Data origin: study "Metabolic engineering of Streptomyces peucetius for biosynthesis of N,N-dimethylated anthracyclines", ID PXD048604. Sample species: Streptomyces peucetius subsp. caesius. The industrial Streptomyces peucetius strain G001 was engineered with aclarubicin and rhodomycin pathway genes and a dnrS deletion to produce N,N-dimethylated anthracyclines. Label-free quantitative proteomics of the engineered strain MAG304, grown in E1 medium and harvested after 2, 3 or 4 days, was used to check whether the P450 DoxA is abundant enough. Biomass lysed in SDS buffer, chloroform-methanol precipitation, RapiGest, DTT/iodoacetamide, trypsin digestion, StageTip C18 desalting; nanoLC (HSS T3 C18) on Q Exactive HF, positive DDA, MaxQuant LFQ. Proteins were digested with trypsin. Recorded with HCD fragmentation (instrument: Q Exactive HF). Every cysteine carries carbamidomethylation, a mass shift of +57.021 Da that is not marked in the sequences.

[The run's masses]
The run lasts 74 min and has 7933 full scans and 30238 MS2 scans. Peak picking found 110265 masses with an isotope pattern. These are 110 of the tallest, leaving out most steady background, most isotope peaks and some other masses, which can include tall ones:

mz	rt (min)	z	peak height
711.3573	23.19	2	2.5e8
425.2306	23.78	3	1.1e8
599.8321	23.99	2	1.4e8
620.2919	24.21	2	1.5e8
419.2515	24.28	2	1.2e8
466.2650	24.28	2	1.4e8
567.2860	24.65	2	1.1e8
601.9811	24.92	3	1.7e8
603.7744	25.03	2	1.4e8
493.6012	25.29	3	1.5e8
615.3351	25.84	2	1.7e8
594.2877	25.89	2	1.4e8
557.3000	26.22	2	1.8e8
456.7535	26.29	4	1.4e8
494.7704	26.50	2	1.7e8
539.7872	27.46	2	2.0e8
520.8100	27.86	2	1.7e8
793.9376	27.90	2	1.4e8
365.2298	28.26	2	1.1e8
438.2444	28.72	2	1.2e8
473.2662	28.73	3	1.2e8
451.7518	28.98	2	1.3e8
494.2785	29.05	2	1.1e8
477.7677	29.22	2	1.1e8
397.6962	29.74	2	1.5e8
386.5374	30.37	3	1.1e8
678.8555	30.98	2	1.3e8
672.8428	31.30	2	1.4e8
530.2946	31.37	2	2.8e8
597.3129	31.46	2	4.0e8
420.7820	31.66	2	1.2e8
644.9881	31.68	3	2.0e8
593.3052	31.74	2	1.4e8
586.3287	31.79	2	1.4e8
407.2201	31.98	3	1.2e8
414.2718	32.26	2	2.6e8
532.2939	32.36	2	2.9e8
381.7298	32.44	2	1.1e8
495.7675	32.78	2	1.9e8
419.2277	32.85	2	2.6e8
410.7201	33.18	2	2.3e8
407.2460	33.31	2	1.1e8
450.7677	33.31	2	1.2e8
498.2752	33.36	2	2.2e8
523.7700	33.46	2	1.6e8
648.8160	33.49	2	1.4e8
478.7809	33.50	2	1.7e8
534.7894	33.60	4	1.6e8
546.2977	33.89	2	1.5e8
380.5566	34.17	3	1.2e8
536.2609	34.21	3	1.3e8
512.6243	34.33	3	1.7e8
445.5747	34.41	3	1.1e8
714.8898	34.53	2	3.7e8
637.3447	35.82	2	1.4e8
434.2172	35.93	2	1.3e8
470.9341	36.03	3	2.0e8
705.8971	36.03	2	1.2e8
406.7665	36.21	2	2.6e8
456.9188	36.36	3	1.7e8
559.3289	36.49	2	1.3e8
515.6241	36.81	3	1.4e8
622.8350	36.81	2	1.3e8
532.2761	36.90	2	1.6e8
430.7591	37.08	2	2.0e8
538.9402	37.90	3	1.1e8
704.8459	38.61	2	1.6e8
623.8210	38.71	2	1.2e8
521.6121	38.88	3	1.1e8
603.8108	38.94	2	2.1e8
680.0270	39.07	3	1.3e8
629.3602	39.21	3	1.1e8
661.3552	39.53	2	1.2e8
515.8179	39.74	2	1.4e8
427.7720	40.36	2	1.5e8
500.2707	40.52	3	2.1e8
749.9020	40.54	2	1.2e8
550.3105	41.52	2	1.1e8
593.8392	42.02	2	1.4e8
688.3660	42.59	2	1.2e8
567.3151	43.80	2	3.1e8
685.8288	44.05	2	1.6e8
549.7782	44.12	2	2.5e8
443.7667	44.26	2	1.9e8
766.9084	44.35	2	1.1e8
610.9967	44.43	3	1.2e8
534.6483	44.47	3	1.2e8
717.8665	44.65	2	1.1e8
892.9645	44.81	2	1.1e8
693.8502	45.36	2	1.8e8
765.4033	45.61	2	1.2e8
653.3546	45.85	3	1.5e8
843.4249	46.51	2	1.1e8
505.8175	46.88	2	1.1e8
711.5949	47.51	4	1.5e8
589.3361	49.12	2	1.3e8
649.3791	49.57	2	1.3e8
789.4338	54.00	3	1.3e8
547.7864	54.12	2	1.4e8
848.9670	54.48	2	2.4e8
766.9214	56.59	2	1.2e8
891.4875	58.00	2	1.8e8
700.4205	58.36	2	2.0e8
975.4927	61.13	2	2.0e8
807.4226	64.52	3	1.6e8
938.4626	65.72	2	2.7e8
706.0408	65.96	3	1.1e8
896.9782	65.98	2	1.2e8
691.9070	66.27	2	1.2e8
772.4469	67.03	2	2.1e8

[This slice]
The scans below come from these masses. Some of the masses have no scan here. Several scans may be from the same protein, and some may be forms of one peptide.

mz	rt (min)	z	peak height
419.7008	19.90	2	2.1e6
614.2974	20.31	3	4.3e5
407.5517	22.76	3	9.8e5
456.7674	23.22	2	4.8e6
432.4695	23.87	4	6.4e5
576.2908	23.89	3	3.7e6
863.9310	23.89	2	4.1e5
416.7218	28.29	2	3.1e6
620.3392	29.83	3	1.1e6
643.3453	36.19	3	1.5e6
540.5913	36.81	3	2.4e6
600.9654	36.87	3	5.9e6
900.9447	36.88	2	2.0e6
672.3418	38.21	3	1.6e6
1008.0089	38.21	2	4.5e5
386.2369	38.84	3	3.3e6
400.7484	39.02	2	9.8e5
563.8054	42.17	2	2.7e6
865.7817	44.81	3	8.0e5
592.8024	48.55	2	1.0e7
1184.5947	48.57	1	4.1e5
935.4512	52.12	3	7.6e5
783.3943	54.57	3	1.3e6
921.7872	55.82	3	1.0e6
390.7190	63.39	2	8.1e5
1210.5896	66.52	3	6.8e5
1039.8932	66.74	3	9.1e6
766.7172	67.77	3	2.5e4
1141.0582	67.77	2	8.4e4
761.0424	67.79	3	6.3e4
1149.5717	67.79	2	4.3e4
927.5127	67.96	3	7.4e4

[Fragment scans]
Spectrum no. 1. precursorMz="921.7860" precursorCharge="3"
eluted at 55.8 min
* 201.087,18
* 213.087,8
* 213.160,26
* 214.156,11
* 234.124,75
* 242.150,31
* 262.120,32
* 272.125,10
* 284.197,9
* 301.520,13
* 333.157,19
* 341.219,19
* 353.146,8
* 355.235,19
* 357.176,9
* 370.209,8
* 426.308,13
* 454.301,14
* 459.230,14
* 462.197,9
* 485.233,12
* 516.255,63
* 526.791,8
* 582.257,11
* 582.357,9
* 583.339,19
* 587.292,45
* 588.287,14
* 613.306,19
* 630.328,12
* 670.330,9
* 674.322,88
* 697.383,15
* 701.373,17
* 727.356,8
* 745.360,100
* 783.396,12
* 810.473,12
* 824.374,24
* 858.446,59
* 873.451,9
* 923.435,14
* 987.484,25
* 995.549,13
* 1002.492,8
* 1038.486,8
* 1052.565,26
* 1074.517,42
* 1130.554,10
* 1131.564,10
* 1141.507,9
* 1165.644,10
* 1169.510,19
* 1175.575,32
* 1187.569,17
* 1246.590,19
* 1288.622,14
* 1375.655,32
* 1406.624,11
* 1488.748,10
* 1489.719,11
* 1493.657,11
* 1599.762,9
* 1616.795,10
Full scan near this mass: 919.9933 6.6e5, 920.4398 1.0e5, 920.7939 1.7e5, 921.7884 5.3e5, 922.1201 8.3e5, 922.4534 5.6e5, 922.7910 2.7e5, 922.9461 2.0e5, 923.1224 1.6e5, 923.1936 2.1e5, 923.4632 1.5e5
Candidate: unidentified

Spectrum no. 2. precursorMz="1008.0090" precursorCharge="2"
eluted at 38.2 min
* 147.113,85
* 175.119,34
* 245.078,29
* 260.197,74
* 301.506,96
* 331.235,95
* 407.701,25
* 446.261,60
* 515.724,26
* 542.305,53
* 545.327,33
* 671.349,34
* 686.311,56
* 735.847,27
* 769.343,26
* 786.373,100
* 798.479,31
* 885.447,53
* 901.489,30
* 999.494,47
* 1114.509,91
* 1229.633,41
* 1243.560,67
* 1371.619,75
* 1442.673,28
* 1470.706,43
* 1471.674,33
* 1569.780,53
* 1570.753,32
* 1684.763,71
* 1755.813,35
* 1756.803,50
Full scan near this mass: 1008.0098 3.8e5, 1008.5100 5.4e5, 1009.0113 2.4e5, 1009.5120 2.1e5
Candidate: RTGGAVEDVNDEQVVDAIK (99%)
Protein: Threonine synthase (thrC, A0ABY6I7D7)
Assignments:
* 147.113 = y1
* 260.197 = y2
* 331.235 = y3
* 446.261 = y4
* 545.327 = y5
* 901.489 = y8
* 1229.633 = y11
* 542.305 = b6
* 671.349 = b7
* 786.373 = b8
* 885.447 = b9
* 999.494 = b10
* 1114.509 = b11
* 1243.560 = b12
* 1371.619 = b13
* 686.311 = b13^2+
* 1470.706 = b14
* 735.847 = b14^2+
* 1569.780 = b15
* 1684.763 = b16
* 1755.813 = b17
* 769.343 = b8-NH3
* 245.078 = internal-ED
* 1756.803 = b17 M+1

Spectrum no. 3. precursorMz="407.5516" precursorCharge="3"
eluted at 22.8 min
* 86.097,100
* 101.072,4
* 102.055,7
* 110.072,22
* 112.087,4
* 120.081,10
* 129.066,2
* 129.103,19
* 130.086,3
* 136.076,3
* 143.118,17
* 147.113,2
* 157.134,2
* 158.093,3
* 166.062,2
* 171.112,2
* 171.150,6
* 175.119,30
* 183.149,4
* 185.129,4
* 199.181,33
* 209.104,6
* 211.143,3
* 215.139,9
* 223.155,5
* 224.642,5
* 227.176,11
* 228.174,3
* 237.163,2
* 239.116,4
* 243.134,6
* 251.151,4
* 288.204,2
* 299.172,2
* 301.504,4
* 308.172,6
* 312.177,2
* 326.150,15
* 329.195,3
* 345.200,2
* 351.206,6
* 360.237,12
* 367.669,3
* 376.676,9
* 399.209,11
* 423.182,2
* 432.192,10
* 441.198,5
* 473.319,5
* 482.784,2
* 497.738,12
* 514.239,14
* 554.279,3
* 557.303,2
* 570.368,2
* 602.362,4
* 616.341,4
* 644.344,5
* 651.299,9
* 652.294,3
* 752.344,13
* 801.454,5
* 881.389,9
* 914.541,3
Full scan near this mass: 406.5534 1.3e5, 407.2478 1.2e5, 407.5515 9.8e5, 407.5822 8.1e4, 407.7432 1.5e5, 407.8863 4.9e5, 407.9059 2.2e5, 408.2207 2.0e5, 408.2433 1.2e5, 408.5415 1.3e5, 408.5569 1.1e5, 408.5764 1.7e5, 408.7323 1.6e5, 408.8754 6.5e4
Candidate: ILLETHDSHR (99%)
Protein: Sugar phosphate isomerase/epimerase (OGH68_12450, A0ABY6I5U6)
Assignments:
* 175.119 = y1
* 312.177 = y2
* 399.209 = y3
* 514.239 = y4
* 651.299 = y5
* 326.150 = y5^2+
* 752.344 = y6
* 376.676 = y6^2+
* 881.389 = y7
* 441.198 = y7^2+
* 497.738 = y8^2+
* 554.279 = y9^2+
* 227.176 = b2
* 158.093 = y1-NH3
* 367.669 = y6-H2O^2+
* 432.192 = y7-H2O^2+
* 345.200 = b6-H2O^2+
* 199.181 = a2
* 215.139 = internal-LE-CO
* 239.116 = internal-TH
* 243.134 = internal-LE
* 86.097 = immonium L/I
* 102.055 = immonium E
* 110.072 = immonium H
* 112.087 = immonium R-NH3
Likely interfering peptide: VAHIAQELGKR (3+, m/z 407.91): b2 171.112, b3 308.172, y3 360.237, y4 473.319, y5 602.362, y7 801.454, y8 914.541

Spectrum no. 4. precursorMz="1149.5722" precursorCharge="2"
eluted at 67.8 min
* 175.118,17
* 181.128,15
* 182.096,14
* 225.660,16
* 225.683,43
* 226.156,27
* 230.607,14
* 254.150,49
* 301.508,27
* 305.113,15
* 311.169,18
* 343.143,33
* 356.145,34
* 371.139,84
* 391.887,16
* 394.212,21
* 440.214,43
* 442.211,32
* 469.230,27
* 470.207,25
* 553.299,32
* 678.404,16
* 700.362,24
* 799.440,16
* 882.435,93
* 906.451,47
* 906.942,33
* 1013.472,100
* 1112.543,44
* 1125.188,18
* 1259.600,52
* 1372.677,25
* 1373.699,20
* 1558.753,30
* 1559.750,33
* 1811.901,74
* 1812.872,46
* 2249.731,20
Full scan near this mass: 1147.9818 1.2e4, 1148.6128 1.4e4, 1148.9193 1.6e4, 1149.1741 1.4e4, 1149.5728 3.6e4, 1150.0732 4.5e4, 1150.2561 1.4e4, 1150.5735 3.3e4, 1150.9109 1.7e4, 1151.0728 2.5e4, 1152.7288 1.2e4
Candidate: CNLVPGVGELFVMPTYTTSGR (90%)
Assignments:
* 175.118 = y1
* 882.435 = y8
* 1013.472 = y9
* 1112.543 = y10
* 1259.600 = y11
* 1372.677 = y12
* 1558.753 = y14
* 1811.901 = y17
* 906.451 = y17^2+
* 371.139 = b3-NH3
* 469.230 = b4-H2O
* 470.207 = b4-NH3
* 254.150 = internal-VPG
* 311.169 = internal-PGVG
* 440.214 = internal-PGVGE
* 553.299 = internal-PGVGEL
* 1559.750 = y14 M+1

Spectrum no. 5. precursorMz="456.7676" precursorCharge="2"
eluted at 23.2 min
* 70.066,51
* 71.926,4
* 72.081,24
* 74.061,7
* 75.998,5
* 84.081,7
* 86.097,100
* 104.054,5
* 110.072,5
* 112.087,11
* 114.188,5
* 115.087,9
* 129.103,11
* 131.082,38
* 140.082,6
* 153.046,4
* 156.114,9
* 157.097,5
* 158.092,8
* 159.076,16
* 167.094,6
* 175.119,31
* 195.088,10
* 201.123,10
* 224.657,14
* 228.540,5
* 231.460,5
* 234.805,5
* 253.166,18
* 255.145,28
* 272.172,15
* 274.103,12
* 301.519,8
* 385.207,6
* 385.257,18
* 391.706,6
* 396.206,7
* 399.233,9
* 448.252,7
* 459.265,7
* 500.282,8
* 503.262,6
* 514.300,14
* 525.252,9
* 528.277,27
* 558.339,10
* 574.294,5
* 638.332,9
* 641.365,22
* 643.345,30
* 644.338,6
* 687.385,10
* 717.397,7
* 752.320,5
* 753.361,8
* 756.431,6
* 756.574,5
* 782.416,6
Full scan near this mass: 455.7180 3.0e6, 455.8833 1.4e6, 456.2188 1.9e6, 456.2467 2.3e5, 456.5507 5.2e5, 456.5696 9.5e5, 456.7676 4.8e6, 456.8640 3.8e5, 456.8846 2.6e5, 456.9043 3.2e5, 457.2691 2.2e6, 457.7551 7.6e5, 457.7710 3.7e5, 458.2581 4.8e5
Candidate: IREELPR (99%)
Protein: Siderophore-interacting protein (OGH68_06785, A0ABY6I2I9)
Assignments:
* 175.119 = y1
* 272.172 = y2
* 385.257 = y3
* 514.300 = y4
* 643.345 = y5
* 399.233 = b3
* 528.277 = b4
* 641.365 = b5
* 158.092 = y1-NH3
* 255.145 = y2-NH3
* 782.416 = y6-NH3
* 253.166 = b2-NH3
* 500.282 = a4
* 448.252 = parent-NH3^2+
* 70.066 = immonium P
* 86.097 = immonium L/I
* 112.087 = immonium R-NH3

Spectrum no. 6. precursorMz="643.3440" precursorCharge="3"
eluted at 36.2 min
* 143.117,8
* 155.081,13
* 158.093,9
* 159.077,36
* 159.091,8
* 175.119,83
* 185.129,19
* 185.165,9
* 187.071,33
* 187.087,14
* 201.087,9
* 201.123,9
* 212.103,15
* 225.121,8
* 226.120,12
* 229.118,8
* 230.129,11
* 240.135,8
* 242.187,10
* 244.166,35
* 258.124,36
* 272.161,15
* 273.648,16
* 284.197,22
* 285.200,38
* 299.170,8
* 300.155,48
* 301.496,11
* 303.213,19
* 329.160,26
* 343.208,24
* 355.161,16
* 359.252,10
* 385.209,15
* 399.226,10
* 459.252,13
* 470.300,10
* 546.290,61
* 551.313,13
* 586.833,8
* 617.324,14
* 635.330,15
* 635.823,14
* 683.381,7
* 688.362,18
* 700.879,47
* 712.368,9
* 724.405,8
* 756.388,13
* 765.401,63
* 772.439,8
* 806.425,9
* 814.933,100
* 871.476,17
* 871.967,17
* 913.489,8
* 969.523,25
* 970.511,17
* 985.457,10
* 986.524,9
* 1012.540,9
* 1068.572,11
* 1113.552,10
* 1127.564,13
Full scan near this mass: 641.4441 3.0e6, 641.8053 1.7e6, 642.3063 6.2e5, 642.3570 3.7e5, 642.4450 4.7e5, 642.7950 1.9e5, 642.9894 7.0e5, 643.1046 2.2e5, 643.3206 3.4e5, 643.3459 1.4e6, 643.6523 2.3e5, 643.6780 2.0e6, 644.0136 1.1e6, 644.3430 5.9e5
Candidate: DAIVEGLRDGTLAAPHHR (99%)
Assignments:
* 175.119 = y1
* 225.121 = y3^2+
* 546.290 = y4
* 273.648 = y4^2+
* 617.324 = y5
* 688.362 = y6
* 700.879 = y13^2+
* 765.401 = y14^2+
* 814.933 = y15^2+
* 871.476 = y16^2+
* 187.071 = b2
* 300.155 = b3
* 399.226 = b4
* 1127.564 = b11
* 158.093 = y1-NH3
* 756.388 = y14-H2O^2+
* 806.425 = y15-NH3^2+
* 159.077 = a2
* 272.161 = a3
* 185.129 = internal-AI
* 201.123 = internal-VE-CO
* 229.118 = internal-VE
* 240.135 = internal-AAP
* 284.197 = internal-AIV

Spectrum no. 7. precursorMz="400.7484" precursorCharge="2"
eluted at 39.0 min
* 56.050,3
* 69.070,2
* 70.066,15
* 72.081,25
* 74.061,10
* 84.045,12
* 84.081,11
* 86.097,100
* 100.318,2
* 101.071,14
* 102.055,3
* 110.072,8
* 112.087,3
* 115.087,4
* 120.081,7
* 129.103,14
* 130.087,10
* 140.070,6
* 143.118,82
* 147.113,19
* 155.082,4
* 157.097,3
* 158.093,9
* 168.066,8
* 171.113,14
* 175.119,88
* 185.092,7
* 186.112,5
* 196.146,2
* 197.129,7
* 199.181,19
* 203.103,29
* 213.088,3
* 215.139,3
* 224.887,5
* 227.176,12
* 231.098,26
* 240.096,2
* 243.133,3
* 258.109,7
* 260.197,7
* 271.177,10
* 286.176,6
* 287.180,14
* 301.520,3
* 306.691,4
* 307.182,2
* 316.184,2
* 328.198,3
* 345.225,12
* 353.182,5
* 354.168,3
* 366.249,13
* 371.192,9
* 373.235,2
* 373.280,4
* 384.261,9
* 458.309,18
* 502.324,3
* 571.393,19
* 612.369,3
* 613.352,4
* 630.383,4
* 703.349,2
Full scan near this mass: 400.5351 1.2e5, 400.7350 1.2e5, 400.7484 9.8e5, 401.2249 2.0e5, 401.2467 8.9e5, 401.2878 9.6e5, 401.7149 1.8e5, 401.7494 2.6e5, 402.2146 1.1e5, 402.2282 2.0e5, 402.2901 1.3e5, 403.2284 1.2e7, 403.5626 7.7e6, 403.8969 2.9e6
Candidate: GLQELIK (98%)
Protein: Threonine synthase (thrC, A0ABY6I7D7)
Assignments:
* 147.113 = y1
* 260.197 = y2
* 373.280 = y3
* 502.324 = y4
* 630.383 = y5
* 171.113 = b2
* 129.103 = y1-H2O
* 130.087 = y1-NH3
* 612.369 = y5-H2O
* 613.352 = y5-NH3
* 306.691 = y5-H2O^2+
* 307.182 = y5-NH3^2+
* 143.118 = a2
* 271.177 = a3
* 353.182 = internal-LQE-H2O
* 371.192 = internal-LQE
* 84.045 = immonium E-H2O
* 84.081 = immonium K-NH3
* 86.097 = immonium L/I
* 101.071 = immonium Q
* 102.055 = immonium E

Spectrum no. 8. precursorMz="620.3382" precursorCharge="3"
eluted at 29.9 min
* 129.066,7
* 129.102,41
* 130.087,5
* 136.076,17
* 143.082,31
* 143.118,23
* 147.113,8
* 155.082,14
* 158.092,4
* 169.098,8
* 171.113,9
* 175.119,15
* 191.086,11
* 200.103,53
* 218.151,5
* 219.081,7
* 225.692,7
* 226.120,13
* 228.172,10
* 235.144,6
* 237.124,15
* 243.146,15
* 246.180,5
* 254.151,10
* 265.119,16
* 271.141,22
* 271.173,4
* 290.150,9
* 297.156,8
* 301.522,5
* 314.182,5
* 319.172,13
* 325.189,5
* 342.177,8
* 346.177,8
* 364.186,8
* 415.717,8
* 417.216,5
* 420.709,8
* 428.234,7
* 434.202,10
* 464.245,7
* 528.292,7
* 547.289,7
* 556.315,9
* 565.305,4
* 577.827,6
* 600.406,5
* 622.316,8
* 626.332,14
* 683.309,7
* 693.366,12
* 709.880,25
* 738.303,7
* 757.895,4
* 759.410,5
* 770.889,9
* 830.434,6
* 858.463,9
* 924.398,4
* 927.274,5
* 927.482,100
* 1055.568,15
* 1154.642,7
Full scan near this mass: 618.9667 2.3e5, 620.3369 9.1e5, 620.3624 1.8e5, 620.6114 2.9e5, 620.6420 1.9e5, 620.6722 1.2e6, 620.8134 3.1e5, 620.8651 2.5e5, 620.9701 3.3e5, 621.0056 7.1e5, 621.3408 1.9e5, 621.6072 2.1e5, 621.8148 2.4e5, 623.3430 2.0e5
Candidate: AAGAAVTYVKPHGALYNR (99%)
Assignments:
* 175.119 = y1
* 565.305 = y4
* 693.366 = y6
* 830.434 = y7
* 415.717 = y7^2+
* 927.482 = y8
* 464.245 = y8^2+
* 1055.568 = y9
* 528.292 = y9^2+
* 1154.642 = y10
* 577.827 = y10^2+
* 709.880 = y12^2+
* 759.410 = y13^2+
* 143.082 = b2
* 200.103 = b3
* 271.141 = b4
* 342.177 = b5
* 158.092 = y1-NH3
* 243.146 = a4
* 314.182 = a5
* 129.066 = internal-AG
* 143.118 = internal-AV-CO
* 171.113 = internal-AV
* 228.172 = internal-VK
* 237.124 = internal-TY-CO
* 265.119 = internal-TY
* 346.177 = internal-VTY-H2O
* 364.186 = internal-VTY
* 136.076 = immonium Y

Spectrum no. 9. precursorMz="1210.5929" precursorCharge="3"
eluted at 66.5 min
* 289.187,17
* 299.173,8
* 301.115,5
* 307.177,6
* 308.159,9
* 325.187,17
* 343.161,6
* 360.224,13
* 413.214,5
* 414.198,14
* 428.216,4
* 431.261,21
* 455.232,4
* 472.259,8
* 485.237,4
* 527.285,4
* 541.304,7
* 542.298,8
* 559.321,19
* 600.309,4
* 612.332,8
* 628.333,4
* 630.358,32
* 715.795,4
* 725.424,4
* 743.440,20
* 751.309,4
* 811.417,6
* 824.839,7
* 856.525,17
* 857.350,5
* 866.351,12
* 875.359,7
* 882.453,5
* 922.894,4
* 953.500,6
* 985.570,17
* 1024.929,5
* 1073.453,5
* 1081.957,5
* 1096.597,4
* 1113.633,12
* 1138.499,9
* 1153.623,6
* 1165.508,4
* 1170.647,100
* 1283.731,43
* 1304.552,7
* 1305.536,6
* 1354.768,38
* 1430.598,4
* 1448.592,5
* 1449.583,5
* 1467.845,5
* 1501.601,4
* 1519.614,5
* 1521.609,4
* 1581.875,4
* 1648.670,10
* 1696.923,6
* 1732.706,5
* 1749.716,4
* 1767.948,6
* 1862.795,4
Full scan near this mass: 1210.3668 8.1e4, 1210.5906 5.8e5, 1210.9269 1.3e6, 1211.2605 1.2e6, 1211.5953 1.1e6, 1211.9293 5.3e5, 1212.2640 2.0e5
Candidate: not identified

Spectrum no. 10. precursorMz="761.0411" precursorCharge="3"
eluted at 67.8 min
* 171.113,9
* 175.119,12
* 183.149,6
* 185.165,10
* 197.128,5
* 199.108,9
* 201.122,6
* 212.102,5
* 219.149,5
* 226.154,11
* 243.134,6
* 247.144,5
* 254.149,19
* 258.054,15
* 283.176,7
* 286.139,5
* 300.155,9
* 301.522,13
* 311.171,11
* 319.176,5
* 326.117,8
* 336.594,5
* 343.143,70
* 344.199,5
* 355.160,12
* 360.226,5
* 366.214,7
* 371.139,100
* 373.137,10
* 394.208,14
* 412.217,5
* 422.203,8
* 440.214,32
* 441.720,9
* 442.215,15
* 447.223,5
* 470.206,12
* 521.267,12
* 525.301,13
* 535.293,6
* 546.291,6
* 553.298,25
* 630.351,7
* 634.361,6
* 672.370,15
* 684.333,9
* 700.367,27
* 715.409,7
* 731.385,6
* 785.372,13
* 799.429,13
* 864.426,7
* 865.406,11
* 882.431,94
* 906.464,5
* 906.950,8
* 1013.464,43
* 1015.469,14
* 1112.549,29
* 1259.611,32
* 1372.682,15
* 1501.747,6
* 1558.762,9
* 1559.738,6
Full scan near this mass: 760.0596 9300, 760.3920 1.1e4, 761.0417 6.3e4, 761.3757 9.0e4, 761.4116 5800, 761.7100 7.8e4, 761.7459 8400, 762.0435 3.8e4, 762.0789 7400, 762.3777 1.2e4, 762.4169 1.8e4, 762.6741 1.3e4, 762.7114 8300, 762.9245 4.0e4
Relative to scan 4, the neutral mass is about 17.03 Da lighter. The peaks in common include that scan's y1, y8, y9, y10, y11, y12, y14 and y17^2+.
Candidate: CN(-17.03)LVPGVGELFVMPTYTTSGR (75%)
Assignments:
* 175.119 = y1
* 319.176 = y3
* 521.267 = y5
* 684.333 = y6
* 785.372 = y7
* 882.431 = y8
* 441.720 = y8^2+
* 1013.464 = y9
* 1112.549 = y10
* 1259.611 = y11
* 1372.682 = y12
* 1501.747 = y13
* 1558.762 = y14
* 906.464 = y17^2+
* 258.054 = b2
* 371.139 = b3
* 470.206 = b4
* 864.426 = y8-H2O
* 865.406 = y8-NH3
* 343.143 = a3
* 442.215 = a4
* 171.113 = internal-PT-CO
* 197.128 = internal-VP
* 199.108 = internal-PT
* 219.149 = internal-FV-CO
* 243.134 = internal-EL
* 247.144 = internal-FV
* 254.149 = internal-VPG
* 286.139 = internal-VGE
* 300.155 = internal-GEL
* 311.171 = internal-PGVG
* 360.226 = internal-LFV
* 440.214 = internal-PGVGE
* 447.223 = internal-GELF
* 553.298 = internal-PGVGEL

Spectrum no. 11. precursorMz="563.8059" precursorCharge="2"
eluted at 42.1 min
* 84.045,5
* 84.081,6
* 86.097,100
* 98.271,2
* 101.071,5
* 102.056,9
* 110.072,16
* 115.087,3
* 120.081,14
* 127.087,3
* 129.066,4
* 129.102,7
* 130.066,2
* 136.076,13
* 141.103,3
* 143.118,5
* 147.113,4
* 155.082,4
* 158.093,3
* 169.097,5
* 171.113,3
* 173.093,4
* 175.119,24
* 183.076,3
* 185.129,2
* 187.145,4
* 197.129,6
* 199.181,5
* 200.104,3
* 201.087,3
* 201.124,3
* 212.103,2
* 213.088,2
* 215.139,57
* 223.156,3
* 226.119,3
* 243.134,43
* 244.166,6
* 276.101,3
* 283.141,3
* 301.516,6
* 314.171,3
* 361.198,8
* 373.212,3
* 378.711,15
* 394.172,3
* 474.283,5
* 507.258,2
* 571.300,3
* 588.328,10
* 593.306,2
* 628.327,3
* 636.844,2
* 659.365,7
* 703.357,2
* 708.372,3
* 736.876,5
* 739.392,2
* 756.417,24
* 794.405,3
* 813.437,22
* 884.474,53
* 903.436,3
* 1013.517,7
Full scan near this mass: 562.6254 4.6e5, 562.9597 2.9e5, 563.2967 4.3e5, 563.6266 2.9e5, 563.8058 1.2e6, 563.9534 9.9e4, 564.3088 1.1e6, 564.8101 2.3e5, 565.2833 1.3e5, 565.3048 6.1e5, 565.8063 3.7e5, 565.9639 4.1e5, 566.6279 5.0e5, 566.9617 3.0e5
Candidate: IEAGPANIWR (99%)
Protein: Threonine synthase (thrC, A0ABY6I7D7)
Assignments:
* 175.119 = y1
* 361.198 = y2
* 474.283 = y3
* 588.328 = y4
* 659.365 = y5
* 756.417 = y6
* 378.711 = y6^2+
* 813.437 = y7
* 884.474 = y8
* 1013.517 = y9
* 507.258 = y9^2+
* 243.134 = b2
* 314.171 = b3
* 158.093 = y1-NH3
* 571.300 = y4-NH3
* 739.392 = y6-NH3
* 215.139 = a2
* 101.071 = internal-AG-CO
* 127.087 = internal-GP-CO
* 129.066 = internal-AG
* 141.103 = internal-PA-CO
* 155.082 = internal-GP
* 169.097 = internal-PA
* 173.093 = internal-EA-CO
* 183.076 = internal-EA-H2O
* 201.087 = internal-EA
* 226.119 = internal-AGP
* 283.141 = internal-PAN
* 84.045 = immonium E-H2O
* 86.097 = immonium L/I
* 102.056 = immonium E

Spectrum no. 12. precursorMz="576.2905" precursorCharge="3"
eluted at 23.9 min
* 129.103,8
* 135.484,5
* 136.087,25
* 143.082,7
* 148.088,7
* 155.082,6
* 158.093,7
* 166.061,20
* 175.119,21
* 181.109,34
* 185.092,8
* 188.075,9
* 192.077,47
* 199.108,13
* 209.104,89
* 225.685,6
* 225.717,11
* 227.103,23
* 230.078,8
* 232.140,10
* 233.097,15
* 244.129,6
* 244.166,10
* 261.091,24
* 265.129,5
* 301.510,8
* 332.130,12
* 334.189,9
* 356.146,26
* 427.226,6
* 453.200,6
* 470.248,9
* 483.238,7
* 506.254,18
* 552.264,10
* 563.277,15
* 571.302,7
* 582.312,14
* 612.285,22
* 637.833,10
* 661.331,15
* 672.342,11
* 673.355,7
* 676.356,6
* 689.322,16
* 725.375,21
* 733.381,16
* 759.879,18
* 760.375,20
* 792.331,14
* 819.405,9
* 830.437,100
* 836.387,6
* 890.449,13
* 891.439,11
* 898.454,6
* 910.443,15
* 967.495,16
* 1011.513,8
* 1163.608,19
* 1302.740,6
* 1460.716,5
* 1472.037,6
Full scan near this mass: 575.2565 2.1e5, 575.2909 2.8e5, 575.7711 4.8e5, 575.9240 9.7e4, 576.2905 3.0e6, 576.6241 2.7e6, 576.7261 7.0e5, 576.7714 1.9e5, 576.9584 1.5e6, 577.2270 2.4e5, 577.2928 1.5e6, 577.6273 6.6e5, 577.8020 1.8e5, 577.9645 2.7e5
Candidate: AHPEEPVHPGIGTTER (99%)
Protein: Sugar phosphate isomerase/epimerase (OGH68_12450, A0ABY6I5U6)
Assignments:
* 175.119 = y1
* 506.254 = y4
* 563.277 = y5
* 676.356 = y6
* 733.381 = y7
* 830.437 = y8
* 967.495 = y9
* 1163.608 = y11
* 582.312 = y11^2+
* 759.879 = y14^2+
* 209.104 = b2
* 760.375 = b7
* 158.093 = y1-NH3
* 637.833 = y12-H2O^2+
* 819.405 = y15-H2O^2+
* 181.109 = a2
* 155.082 = internal-PG
* 199.108 = internal-PE-CO
* 227.103 = internal-PE
* 334.189 = internal-PVH
* 356.146 = internal-PEE
* 453.200 = internal-PEEP
* 552.264 = internal-PEEPV
* 689.322 = internal-PEEPVH

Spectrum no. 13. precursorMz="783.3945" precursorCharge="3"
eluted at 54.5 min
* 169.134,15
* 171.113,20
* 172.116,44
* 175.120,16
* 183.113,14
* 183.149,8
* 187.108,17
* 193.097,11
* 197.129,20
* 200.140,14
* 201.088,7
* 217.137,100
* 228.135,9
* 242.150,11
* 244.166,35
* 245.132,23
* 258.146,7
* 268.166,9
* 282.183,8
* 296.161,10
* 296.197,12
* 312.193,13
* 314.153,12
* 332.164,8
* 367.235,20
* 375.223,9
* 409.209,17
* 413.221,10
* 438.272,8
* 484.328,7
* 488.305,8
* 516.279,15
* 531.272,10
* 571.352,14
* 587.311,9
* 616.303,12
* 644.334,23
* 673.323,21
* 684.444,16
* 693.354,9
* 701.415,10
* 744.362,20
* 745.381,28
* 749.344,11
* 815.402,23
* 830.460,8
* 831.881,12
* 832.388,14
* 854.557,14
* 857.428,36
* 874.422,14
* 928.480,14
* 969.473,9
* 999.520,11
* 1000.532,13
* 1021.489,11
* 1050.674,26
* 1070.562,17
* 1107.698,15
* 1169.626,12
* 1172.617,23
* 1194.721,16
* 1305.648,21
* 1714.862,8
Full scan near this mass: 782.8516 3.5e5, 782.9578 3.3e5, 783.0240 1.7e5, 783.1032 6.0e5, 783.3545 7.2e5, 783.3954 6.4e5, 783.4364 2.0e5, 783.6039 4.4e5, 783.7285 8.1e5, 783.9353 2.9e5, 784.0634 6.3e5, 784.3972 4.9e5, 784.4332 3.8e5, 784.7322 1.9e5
Candidate: unknown

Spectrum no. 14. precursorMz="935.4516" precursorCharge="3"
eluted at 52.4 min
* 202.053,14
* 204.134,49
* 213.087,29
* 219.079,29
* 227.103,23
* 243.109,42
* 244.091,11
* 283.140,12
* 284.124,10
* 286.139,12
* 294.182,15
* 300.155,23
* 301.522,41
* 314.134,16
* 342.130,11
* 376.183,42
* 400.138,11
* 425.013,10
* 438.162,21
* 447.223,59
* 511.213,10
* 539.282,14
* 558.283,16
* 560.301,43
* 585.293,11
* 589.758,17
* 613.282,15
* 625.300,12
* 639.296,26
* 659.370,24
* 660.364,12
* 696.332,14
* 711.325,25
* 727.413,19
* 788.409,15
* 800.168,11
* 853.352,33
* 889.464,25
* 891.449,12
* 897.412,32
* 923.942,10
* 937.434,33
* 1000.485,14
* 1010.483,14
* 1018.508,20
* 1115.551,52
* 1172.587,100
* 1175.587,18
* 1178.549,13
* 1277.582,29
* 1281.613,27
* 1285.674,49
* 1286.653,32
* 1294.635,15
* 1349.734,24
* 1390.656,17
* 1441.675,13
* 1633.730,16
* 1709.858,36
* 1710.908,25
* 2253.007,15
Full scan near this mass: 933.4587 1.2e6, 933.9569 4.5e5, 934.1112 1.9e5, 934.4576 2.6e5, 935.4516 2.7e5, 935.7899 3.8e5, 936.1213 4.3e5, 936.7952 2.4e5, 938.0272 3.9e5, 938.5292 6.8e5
Candidate: AGNPDTMDGVHPDLVIGPETEVIAGN(+0.98)GK (90%)
Assignments:
* 204.134 = y2
* 376.183 = y4
* 447.223 = y5
* 560.301 = y6
* 659.370 = y7
* 788.409 = y8
* 889.464 = y9
* 1018.508 = y10
* 1115.551 = y11
* 558.283 = y11^2+
* 1172.587 = y12
* 1285.674 = y13
* 1175.587 = y23^2+
* 1281.613 = y25^2+
* 243.109 = b3
* 1000.485 = y10-H2O
* 438.162 = b5-NH3
* 213.087 = internal-PD
* 227.103 = internal-PE
* 244.091 = internal-AGN(+0.98)
* 284.124 = internal-GPE
* 314.134 = internal-PDT

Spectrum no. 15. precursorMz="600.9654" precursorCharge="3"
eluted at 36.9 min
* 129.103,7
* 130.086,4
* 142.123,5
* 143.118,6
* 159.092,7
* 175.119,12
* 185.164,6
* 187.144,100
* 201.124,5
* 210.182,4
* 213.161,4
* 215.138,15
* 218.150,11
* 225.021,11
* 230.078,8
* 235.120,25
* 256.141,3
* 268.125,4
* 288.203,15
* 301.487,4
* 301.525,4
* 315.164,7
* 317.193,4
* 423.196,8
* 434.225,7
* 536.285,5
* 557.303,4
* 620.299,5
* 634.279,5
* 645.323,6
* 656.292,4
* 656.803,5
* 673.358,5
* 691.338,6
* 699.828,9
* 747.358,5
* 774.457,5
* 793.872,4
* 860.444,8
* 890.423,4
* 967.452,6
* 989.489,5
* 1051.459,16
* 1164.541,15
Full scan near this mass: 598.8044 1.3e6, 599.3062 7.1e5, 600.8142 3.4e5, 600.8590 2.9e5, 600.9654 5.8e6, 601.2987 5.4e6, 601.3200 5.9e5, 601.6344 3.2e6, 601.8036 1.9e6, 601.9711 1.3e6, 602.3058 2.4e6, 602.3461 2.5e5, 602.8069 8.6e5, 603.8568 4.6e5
Candidate: TITSPHLGSSEAWTDAK (99%)
Assignments:
* 218.150 = y2
* 434.225 = y4
* 620.299 = y5
* 691.338 = y6
* 1051.459 = y10
* 1164.541 = y11
* 699.828 = y13^2+
* 793.872 = y15^2+
* 215.138 = b2
* 129.103 = y1-H2O
* 130.086 = y1-NH3
* 201.124 = y2-NH3
* 315.164 = y3-H2O
* 187.144 = a2
* 235.120 = internal-PH
* 423.196 = internal-TSPH
* 159.092 = immonium W
Likely interfering peptide: DGGIILATGDDR (2+, m/z 601.81): y1 175.119, b3 230.078, y6 634.279, y7 747.358, y8 860.444

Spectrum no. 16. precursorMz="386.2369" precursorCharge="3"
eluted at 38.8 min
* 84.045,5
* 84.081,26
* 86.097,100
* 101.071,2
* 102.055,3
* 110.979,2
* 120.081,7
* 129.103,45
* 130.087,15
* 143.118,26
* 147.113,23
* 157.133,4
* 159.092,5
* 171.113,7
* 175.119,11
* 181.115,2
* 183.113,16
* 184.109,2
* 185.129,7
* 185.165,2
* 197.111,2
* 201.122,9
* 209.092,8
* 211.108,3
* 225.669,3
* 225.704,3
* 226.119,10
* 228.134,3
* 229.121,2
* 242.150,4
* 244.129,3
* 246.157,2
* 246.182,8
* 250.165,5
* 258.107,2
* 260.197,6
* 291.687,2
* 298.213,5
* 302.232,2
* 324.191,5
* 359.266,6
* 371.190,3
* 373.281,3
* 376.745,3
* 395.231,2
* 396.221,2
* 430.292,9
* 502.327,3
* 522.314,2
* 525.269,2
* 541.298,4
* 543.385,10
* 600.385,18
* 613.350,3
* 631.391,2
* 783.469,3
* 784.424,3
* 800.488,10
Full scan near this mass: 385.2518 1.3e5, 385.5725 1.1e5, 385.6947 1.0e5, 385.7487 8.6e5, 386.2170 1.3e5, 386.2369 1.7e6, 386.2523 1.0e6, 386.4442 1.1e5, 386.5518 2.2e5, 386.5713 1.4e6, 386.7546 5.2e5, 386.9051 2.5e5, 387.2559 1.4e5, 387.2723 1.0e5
Relative to scan 7, the neutral mass is about 356.21 Da heavier. Shared peaks include scan 7's y1, y2, y3 and y4.
Candidate: IDKGLQELIK (99%)
Protein: Threonine synthase (thrC, A0ABY6I7D7)
Assignments:
* 147.113 = y1
* 260.197 = y2
* 373.281 = y3
* 502.327 = y4
* 800.488 = y7
* 522.314 = y9^2+
* 229.121 = b2
* 784.424 = b7
* 129.103 = y1-H2O
* 130.087 = y1-NH3
* 613.350 = y5-NH3
* 783.469 = y7-NH3
* 211.108 = b2-H2O
* 396.221 = b4-H2O
* 201.122 = a2
* 84.045 = immonium E-H2O
* 84.081 = immonium K-NH3
* 86.097 = immonium L/I
* 101.071 = immonium Q
* 102.055 = immonium E

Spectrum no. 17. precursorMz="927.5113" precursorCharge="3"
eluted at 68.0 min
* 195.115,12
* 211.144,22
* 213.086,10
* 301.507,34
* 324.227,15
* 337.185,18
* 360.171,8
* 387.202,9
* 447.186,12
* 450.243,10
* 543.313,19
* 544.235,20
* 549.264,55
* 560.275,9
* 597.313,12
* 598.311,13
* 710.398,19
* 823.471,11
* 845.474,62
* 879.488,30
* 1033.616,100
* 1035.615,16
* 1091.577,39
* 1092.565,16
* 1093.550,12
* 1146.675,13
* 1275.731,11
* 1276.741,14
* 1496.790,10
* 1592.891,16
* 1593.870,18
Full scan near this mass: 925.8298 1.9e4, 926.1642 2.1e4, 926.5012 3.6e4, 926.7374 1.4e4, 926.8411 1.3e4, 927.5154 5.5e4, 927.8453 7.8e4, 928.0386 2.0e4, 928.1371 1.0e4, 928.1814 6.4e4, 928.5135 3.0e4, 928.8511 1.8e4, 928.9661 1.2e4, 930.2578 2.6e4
Candidate: KALTEPPAAPDPPGYELPLLLFAGFR (90%)
Assignments:
* 450.243 = y4
* 597.313 = y5
* 710.398 = y6
* 823.471 = y7
* 1033.616 = y9
* 1275.731 = y11
* 1592.891 = y14
* 845.474 = y15^2+
* 543.313 = b5
* 879.488 = b9
* 1091.577 = b11
* 211.144 = internal-LP
* 213.086 = internal-PD
* 324.227 = internal-LPL
* 337.185 = internal-PPAA
* 447.186 = internal-PGYE
* 544.235 = internal-PPGYE
* 549.264 = internal-PPAAPD
* 1276.741 = y11 M+1

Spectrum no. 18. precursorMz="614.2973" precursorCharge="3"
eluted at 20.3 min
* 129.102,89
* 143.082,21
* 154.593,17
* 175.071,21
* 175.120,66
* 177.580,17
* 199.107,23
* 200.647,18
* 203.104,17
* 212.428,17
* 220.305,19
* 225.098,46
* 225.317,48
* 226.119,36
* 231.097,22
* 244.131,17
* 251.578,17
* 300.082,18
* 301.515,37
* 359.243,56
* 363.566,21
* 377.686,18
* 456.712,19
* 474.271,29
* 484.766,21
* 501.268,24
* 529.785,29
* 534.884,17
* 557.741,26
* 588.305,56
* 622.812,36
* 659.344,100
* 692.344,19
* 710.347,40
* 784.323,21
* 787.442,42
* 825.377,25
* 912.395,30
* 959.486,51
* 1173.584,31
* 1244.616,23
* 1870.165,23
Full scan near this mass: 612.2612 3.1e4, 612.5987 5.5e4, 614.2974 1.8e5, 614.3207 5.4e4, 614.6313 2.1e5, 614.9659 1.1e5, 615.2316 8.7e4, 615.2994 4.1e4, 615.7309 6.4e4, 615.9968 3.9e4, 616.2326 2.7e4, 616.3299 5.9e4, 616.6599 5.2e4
Candidate: AATESHADVGDKANDAIR (99%)
Assignments:
* 175.120 = y1
* 359.243 = y3
* 474.271 = y4
* 588.305 = y5
* 659.344 = y6
* 787.442 = y7
* 959.486 = y9
* 529.785 = y10^2+
* 1173.584 = y11
* 1244.616 = y12
* 622.812 = y12^2+
* 143.082 = b2
* 244.131 = b3
* 226.119 = b3-H2O
* 825.377 = b17-NH3^2+
* 203.104 = internal-TE-CO
* 225.098 = internal-SH
* 231.097 = internal-TE

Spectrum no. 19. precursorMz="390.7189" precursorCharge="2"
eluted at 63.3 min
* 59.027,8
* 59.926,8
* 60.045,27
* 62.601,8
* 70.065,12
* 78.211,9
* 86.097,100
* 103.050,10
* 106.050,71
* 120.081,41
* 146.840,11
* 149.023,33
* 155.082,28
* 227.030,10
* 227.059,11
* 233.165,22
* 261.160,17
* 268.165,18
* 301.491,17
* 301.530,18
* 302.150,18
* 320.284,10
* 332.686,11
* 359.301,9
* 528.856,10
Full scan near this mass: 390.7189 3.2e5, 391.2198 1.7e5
Candidate: no confident match

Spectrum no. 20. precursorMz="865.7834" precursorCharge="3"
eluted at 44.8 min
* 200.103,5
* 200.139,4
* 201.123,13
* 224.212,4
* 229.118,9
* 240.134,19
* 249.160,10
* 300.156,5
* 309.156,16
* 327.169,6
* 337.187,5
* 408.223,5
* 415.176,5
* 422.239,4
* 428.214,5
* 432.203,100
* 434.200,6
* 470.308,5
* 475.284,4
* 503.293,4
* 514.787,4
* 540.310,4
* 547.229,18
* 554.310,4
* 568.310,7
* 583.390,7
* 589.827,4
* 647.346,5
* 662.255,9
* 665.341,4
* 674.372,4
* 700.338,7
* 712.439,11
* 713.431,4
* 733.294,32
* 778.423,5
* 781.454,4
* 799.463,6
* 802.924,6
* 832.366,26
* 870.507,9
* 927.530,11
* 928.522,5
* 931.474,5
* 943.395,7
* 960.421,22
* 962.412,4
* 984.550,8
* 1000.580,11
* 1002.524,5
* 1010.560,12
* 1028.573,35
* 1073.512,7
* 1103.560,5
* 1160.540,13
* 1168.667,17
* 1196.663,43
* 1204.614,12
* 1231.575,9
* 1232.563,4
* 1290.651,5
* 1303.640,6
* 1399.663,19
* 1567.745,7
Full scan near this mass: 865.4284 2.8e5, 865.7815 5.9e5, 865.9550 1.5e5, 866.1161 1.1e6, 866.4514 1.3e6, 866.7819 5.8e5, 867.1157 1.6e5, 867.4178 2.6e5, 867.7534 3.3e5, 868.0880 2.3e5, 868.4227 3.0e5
Candidate: RTVLLESAGTPAPAASLQVADDPCR (99%)
Assignments:
* 432.203 = y3
* 547.229 = y4
* 662.255 = y5
* 733.294 = y6
* 832.366 = y7
* 960.421 = y8
* 1073.512 = y9
* 1160.540 = y10
* 1231.575 = y11
* 1399.663 = y13
* 700.338 = y13^2+
* 1567.745 = y15
* 470.308 = b4
* 583.390 = b5
* 712.439 = b6
* 799.463 = b7
* 870.507 = b8
* 927.530 = b9
* 1028.573 = b10
* 514.787 = b10^2+
* 1196.663 = b12
* 415.176 = y3-NH3
* 943.395 = y8-NH3
* 781.454 = b7-H2O
* 1010.560 = b10-H2O
* 554.310 = b11-H2O^2+
* 589.827 = b12-H2O^2+
* 674.372 = b14-NH3^2+
* 1000.580 = a10
* 1168.667 = a12
* 201.123 = internal-TV
* 240.134 = internal-APA
* 327.169 = internal-AGTP
* 337.187 = internal-PAPA
* 408.223 = internal-PAPAA
* 568.310 = internal-PAASLQ

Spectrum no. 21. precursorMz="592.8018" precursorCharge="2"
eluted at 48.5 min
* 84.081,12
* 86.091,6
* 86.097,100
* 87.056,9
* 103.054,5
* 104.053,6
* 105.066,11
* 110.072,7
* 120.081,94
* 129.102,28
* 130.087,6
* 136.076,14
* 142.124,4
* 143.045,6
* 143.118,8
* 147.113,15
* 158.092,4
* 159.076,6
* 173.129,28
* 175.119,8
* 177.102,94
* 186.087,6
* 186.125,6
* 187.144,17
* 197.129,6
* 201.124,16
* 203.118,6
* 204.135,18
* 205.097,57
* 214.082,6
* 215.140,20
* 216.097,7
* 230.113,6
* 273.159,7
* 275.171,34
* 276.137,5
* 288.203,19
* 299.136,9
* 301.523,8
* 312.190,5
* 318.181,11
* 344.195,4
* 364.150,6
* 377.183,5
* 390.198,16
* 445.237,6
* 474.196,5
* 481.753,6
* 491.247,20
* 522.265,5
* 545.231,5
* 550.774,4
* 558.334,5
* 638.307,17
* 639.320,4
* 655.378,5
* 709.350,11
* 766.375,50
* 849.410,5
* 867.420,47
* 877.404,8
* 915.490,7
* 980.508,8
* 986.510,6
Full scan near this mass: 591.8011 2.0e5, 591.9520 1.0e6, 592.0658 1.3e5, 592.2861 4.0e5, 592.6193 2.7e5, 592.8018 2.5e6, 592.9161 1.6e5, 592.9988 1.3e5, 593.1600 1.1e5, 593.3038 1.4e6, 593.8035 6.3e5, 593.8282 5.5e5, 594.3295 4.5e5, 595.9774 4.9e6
Candidate: GFLTGAFTDAGK (99%)
Assignments:
* 147.113 = y1
* 204.135 = y2
* 275.171 = y3
* 390.198 = y4
* 491.247 = y5
* 709.350 = y7
* 766.375 = y8
* 867.420 = y9
* 980.508 = y10
* 205.097 = b2
* 318.181 = b3
* 129.102 = y1-H2O
* 130.087 = y1-NH3
* 186.125 = y2-H2O
* 849.410 = y9-H2O
* 481.753 = y10-H2O^2+
* 177.102 = a2
* 159.076 = internal-TG
* 187.144 = internal-LT-CO
* 197.129 = internal-LT-H2O
* 215.140 = internal-LT
* 230.113 = internal-TGA
* 276.137 = internal-GAF
* 364.150 = internal-FTD
* 377.183 = internal-TGAF
* 84.081 = immonium K-NH3
* 86.097 = immonium L/I
* 120.081 = immonium F

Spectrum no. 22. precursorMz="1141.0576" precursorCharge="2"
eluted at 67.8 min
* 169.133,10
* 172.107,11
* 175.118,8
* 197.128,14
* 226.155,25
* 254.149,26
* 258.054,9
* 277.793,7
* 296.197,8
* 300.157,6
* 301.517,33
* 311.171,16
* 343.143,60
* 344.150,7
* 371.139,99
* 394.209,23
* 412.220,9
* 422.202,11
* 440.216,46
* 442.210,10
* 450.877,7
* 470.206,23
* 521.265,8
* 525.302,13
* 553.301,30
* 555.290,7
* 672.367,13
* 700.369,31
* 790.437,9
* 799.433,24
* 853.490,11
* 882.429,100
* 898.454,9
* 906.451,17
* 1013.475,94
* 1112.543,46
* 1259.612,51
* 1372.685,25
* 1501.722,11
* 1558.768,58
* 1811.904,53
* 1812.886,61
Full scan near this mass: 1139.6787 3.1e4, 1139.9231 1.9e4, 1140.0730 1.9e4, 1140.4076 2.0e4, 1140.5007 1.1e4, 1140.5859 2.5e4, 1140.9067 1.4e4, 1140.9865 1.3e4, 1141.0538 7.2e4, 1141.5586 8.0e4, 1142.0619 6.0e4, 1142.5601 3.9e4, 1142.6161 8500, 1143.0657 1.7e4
Compared with scan 4, the neutral mass is about 17.03 Da lighter. Shared peaks include that scan's y8, y9, y10, y11, y12, y14, y17 and y17^2+.
Candidate: CN(-17.03)LVPGVGELFVMPTYTTSGR (75%)
Assignments:
* 175.118 = y1
* 521.265 = y5
* 882.429 = y8
* 1013.475 = y9
* 1112.543 = y10
* 1259.612 = y11
* 1372.685 = y12
* 1501.722 = y13
* 1558.768 = y14
* 1811.904 = y17
* 906.451 = y17^2+
* 258.054 = b2
* 371.139 = b3
* 470.206 = b4
* 343.143 = a3
* 442.210 = a4
* 169.133 = internal-VP-CO
* 197.128 = internal-VP
* 254.149 = internal-VPG
* 300.157 = internal-GEL
* 311.171 = internal-PGVG
* 440.216 = internal-PGVGE
* 553.301 = internal-PGVGEL

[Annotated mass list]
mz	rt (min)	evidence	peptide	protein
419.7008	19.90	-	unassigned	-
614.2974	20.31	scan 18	AATESHADVGDKANDAIR	-
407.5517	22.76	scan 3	ILLETHDSHR	Sugar phosphate isomerase/epimerase (A0ABY6I5U6)
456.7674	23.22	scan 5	IREELPR	Siderophore-interacting protein (A0ABY6I2I9)
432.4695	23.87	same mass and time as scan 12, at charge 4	AHPEEPVHPGIGTTER	Sugar phosphate isomerase/epimerase (A0ABY6I5U6)
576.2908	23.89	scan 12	AHPEEPVHPGIGTTER	Sugar phosphate isomerase/epimerase (A0ABY6I5U6)
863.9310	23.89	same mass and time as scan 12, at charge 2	AHPEEPVHPGIGTTER	Sugar phosphate isomerase/epimerase (A0ABY6I5U6)
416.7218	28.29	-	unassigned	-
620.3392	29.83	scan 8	AAGAAVTYVKPHGALYNR	-
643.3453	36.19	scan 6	DAIVEGLRDGTLAAPHHR	-
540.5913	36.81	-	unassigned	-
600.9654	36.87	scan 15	TITSPHLGSSEAWTDAK	-
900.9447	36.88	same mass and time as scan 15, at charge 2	TITSPHLGSSEAWTDAK	-
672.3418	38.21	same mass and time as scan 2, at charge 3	RTGGAVEDVNDEQVVDAIK	thrC
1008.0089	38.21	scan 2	RTGGAVEDVNDEQVVDAIK	thrC
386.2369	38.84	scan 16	IDKGLQELIK	thrC
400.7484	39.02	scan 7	GLQELIK	thrC
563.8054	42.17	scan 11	IEAGPANIWR	thrC
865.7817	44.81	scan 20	RTVLLESAGTPAPAASLQVADDPCR	-
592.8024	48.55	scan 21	GFLTGAFTDAGK	-
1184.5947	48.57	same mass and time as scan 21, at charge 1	GFLTGAFTDAGK	-
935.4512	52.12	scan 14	AGNPDTMDGVHPDLVIGPETEVIAGN(+0.98)GK	-
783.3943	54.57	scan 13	unassigned	-
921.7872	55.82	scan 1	unassigned	-
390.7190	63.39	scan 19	unassigned	-
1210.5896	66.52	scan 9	unassigned	-
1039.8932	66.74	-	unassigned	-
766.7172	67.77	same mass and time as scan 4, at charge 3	CNLVPGVGELFVMPTYTTSGR	-
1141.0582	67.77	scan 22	CN(-17.03)LVPGVGELFVMPTYTTSGR (uncertain)	-
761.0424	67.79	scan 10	CN(-17.03)LVPGVGELFVMPTYTTSGR (uncertain)	-
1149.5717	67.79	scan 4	CNLVPGVGELFVMPTYTTSGR	-
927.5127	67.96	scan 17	KALTEPPAAPDPPGYELPLLLFAGFR	-

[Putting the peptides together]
- Scans 2, 7, 11 and 16: 4 peptides of Threonine synthase (thrC, A0ABY6I7D7). These scans cover residues 74-83, 275-284 and 346-364 of its 439 residues.
- Scans 3 and 12: 2 peptides of Sugar phosphate isomerase/epimerase (OGH68_12450, A0ABY6I5U6). These scans cover residues 34-49 and 136-145 of its 258 residues.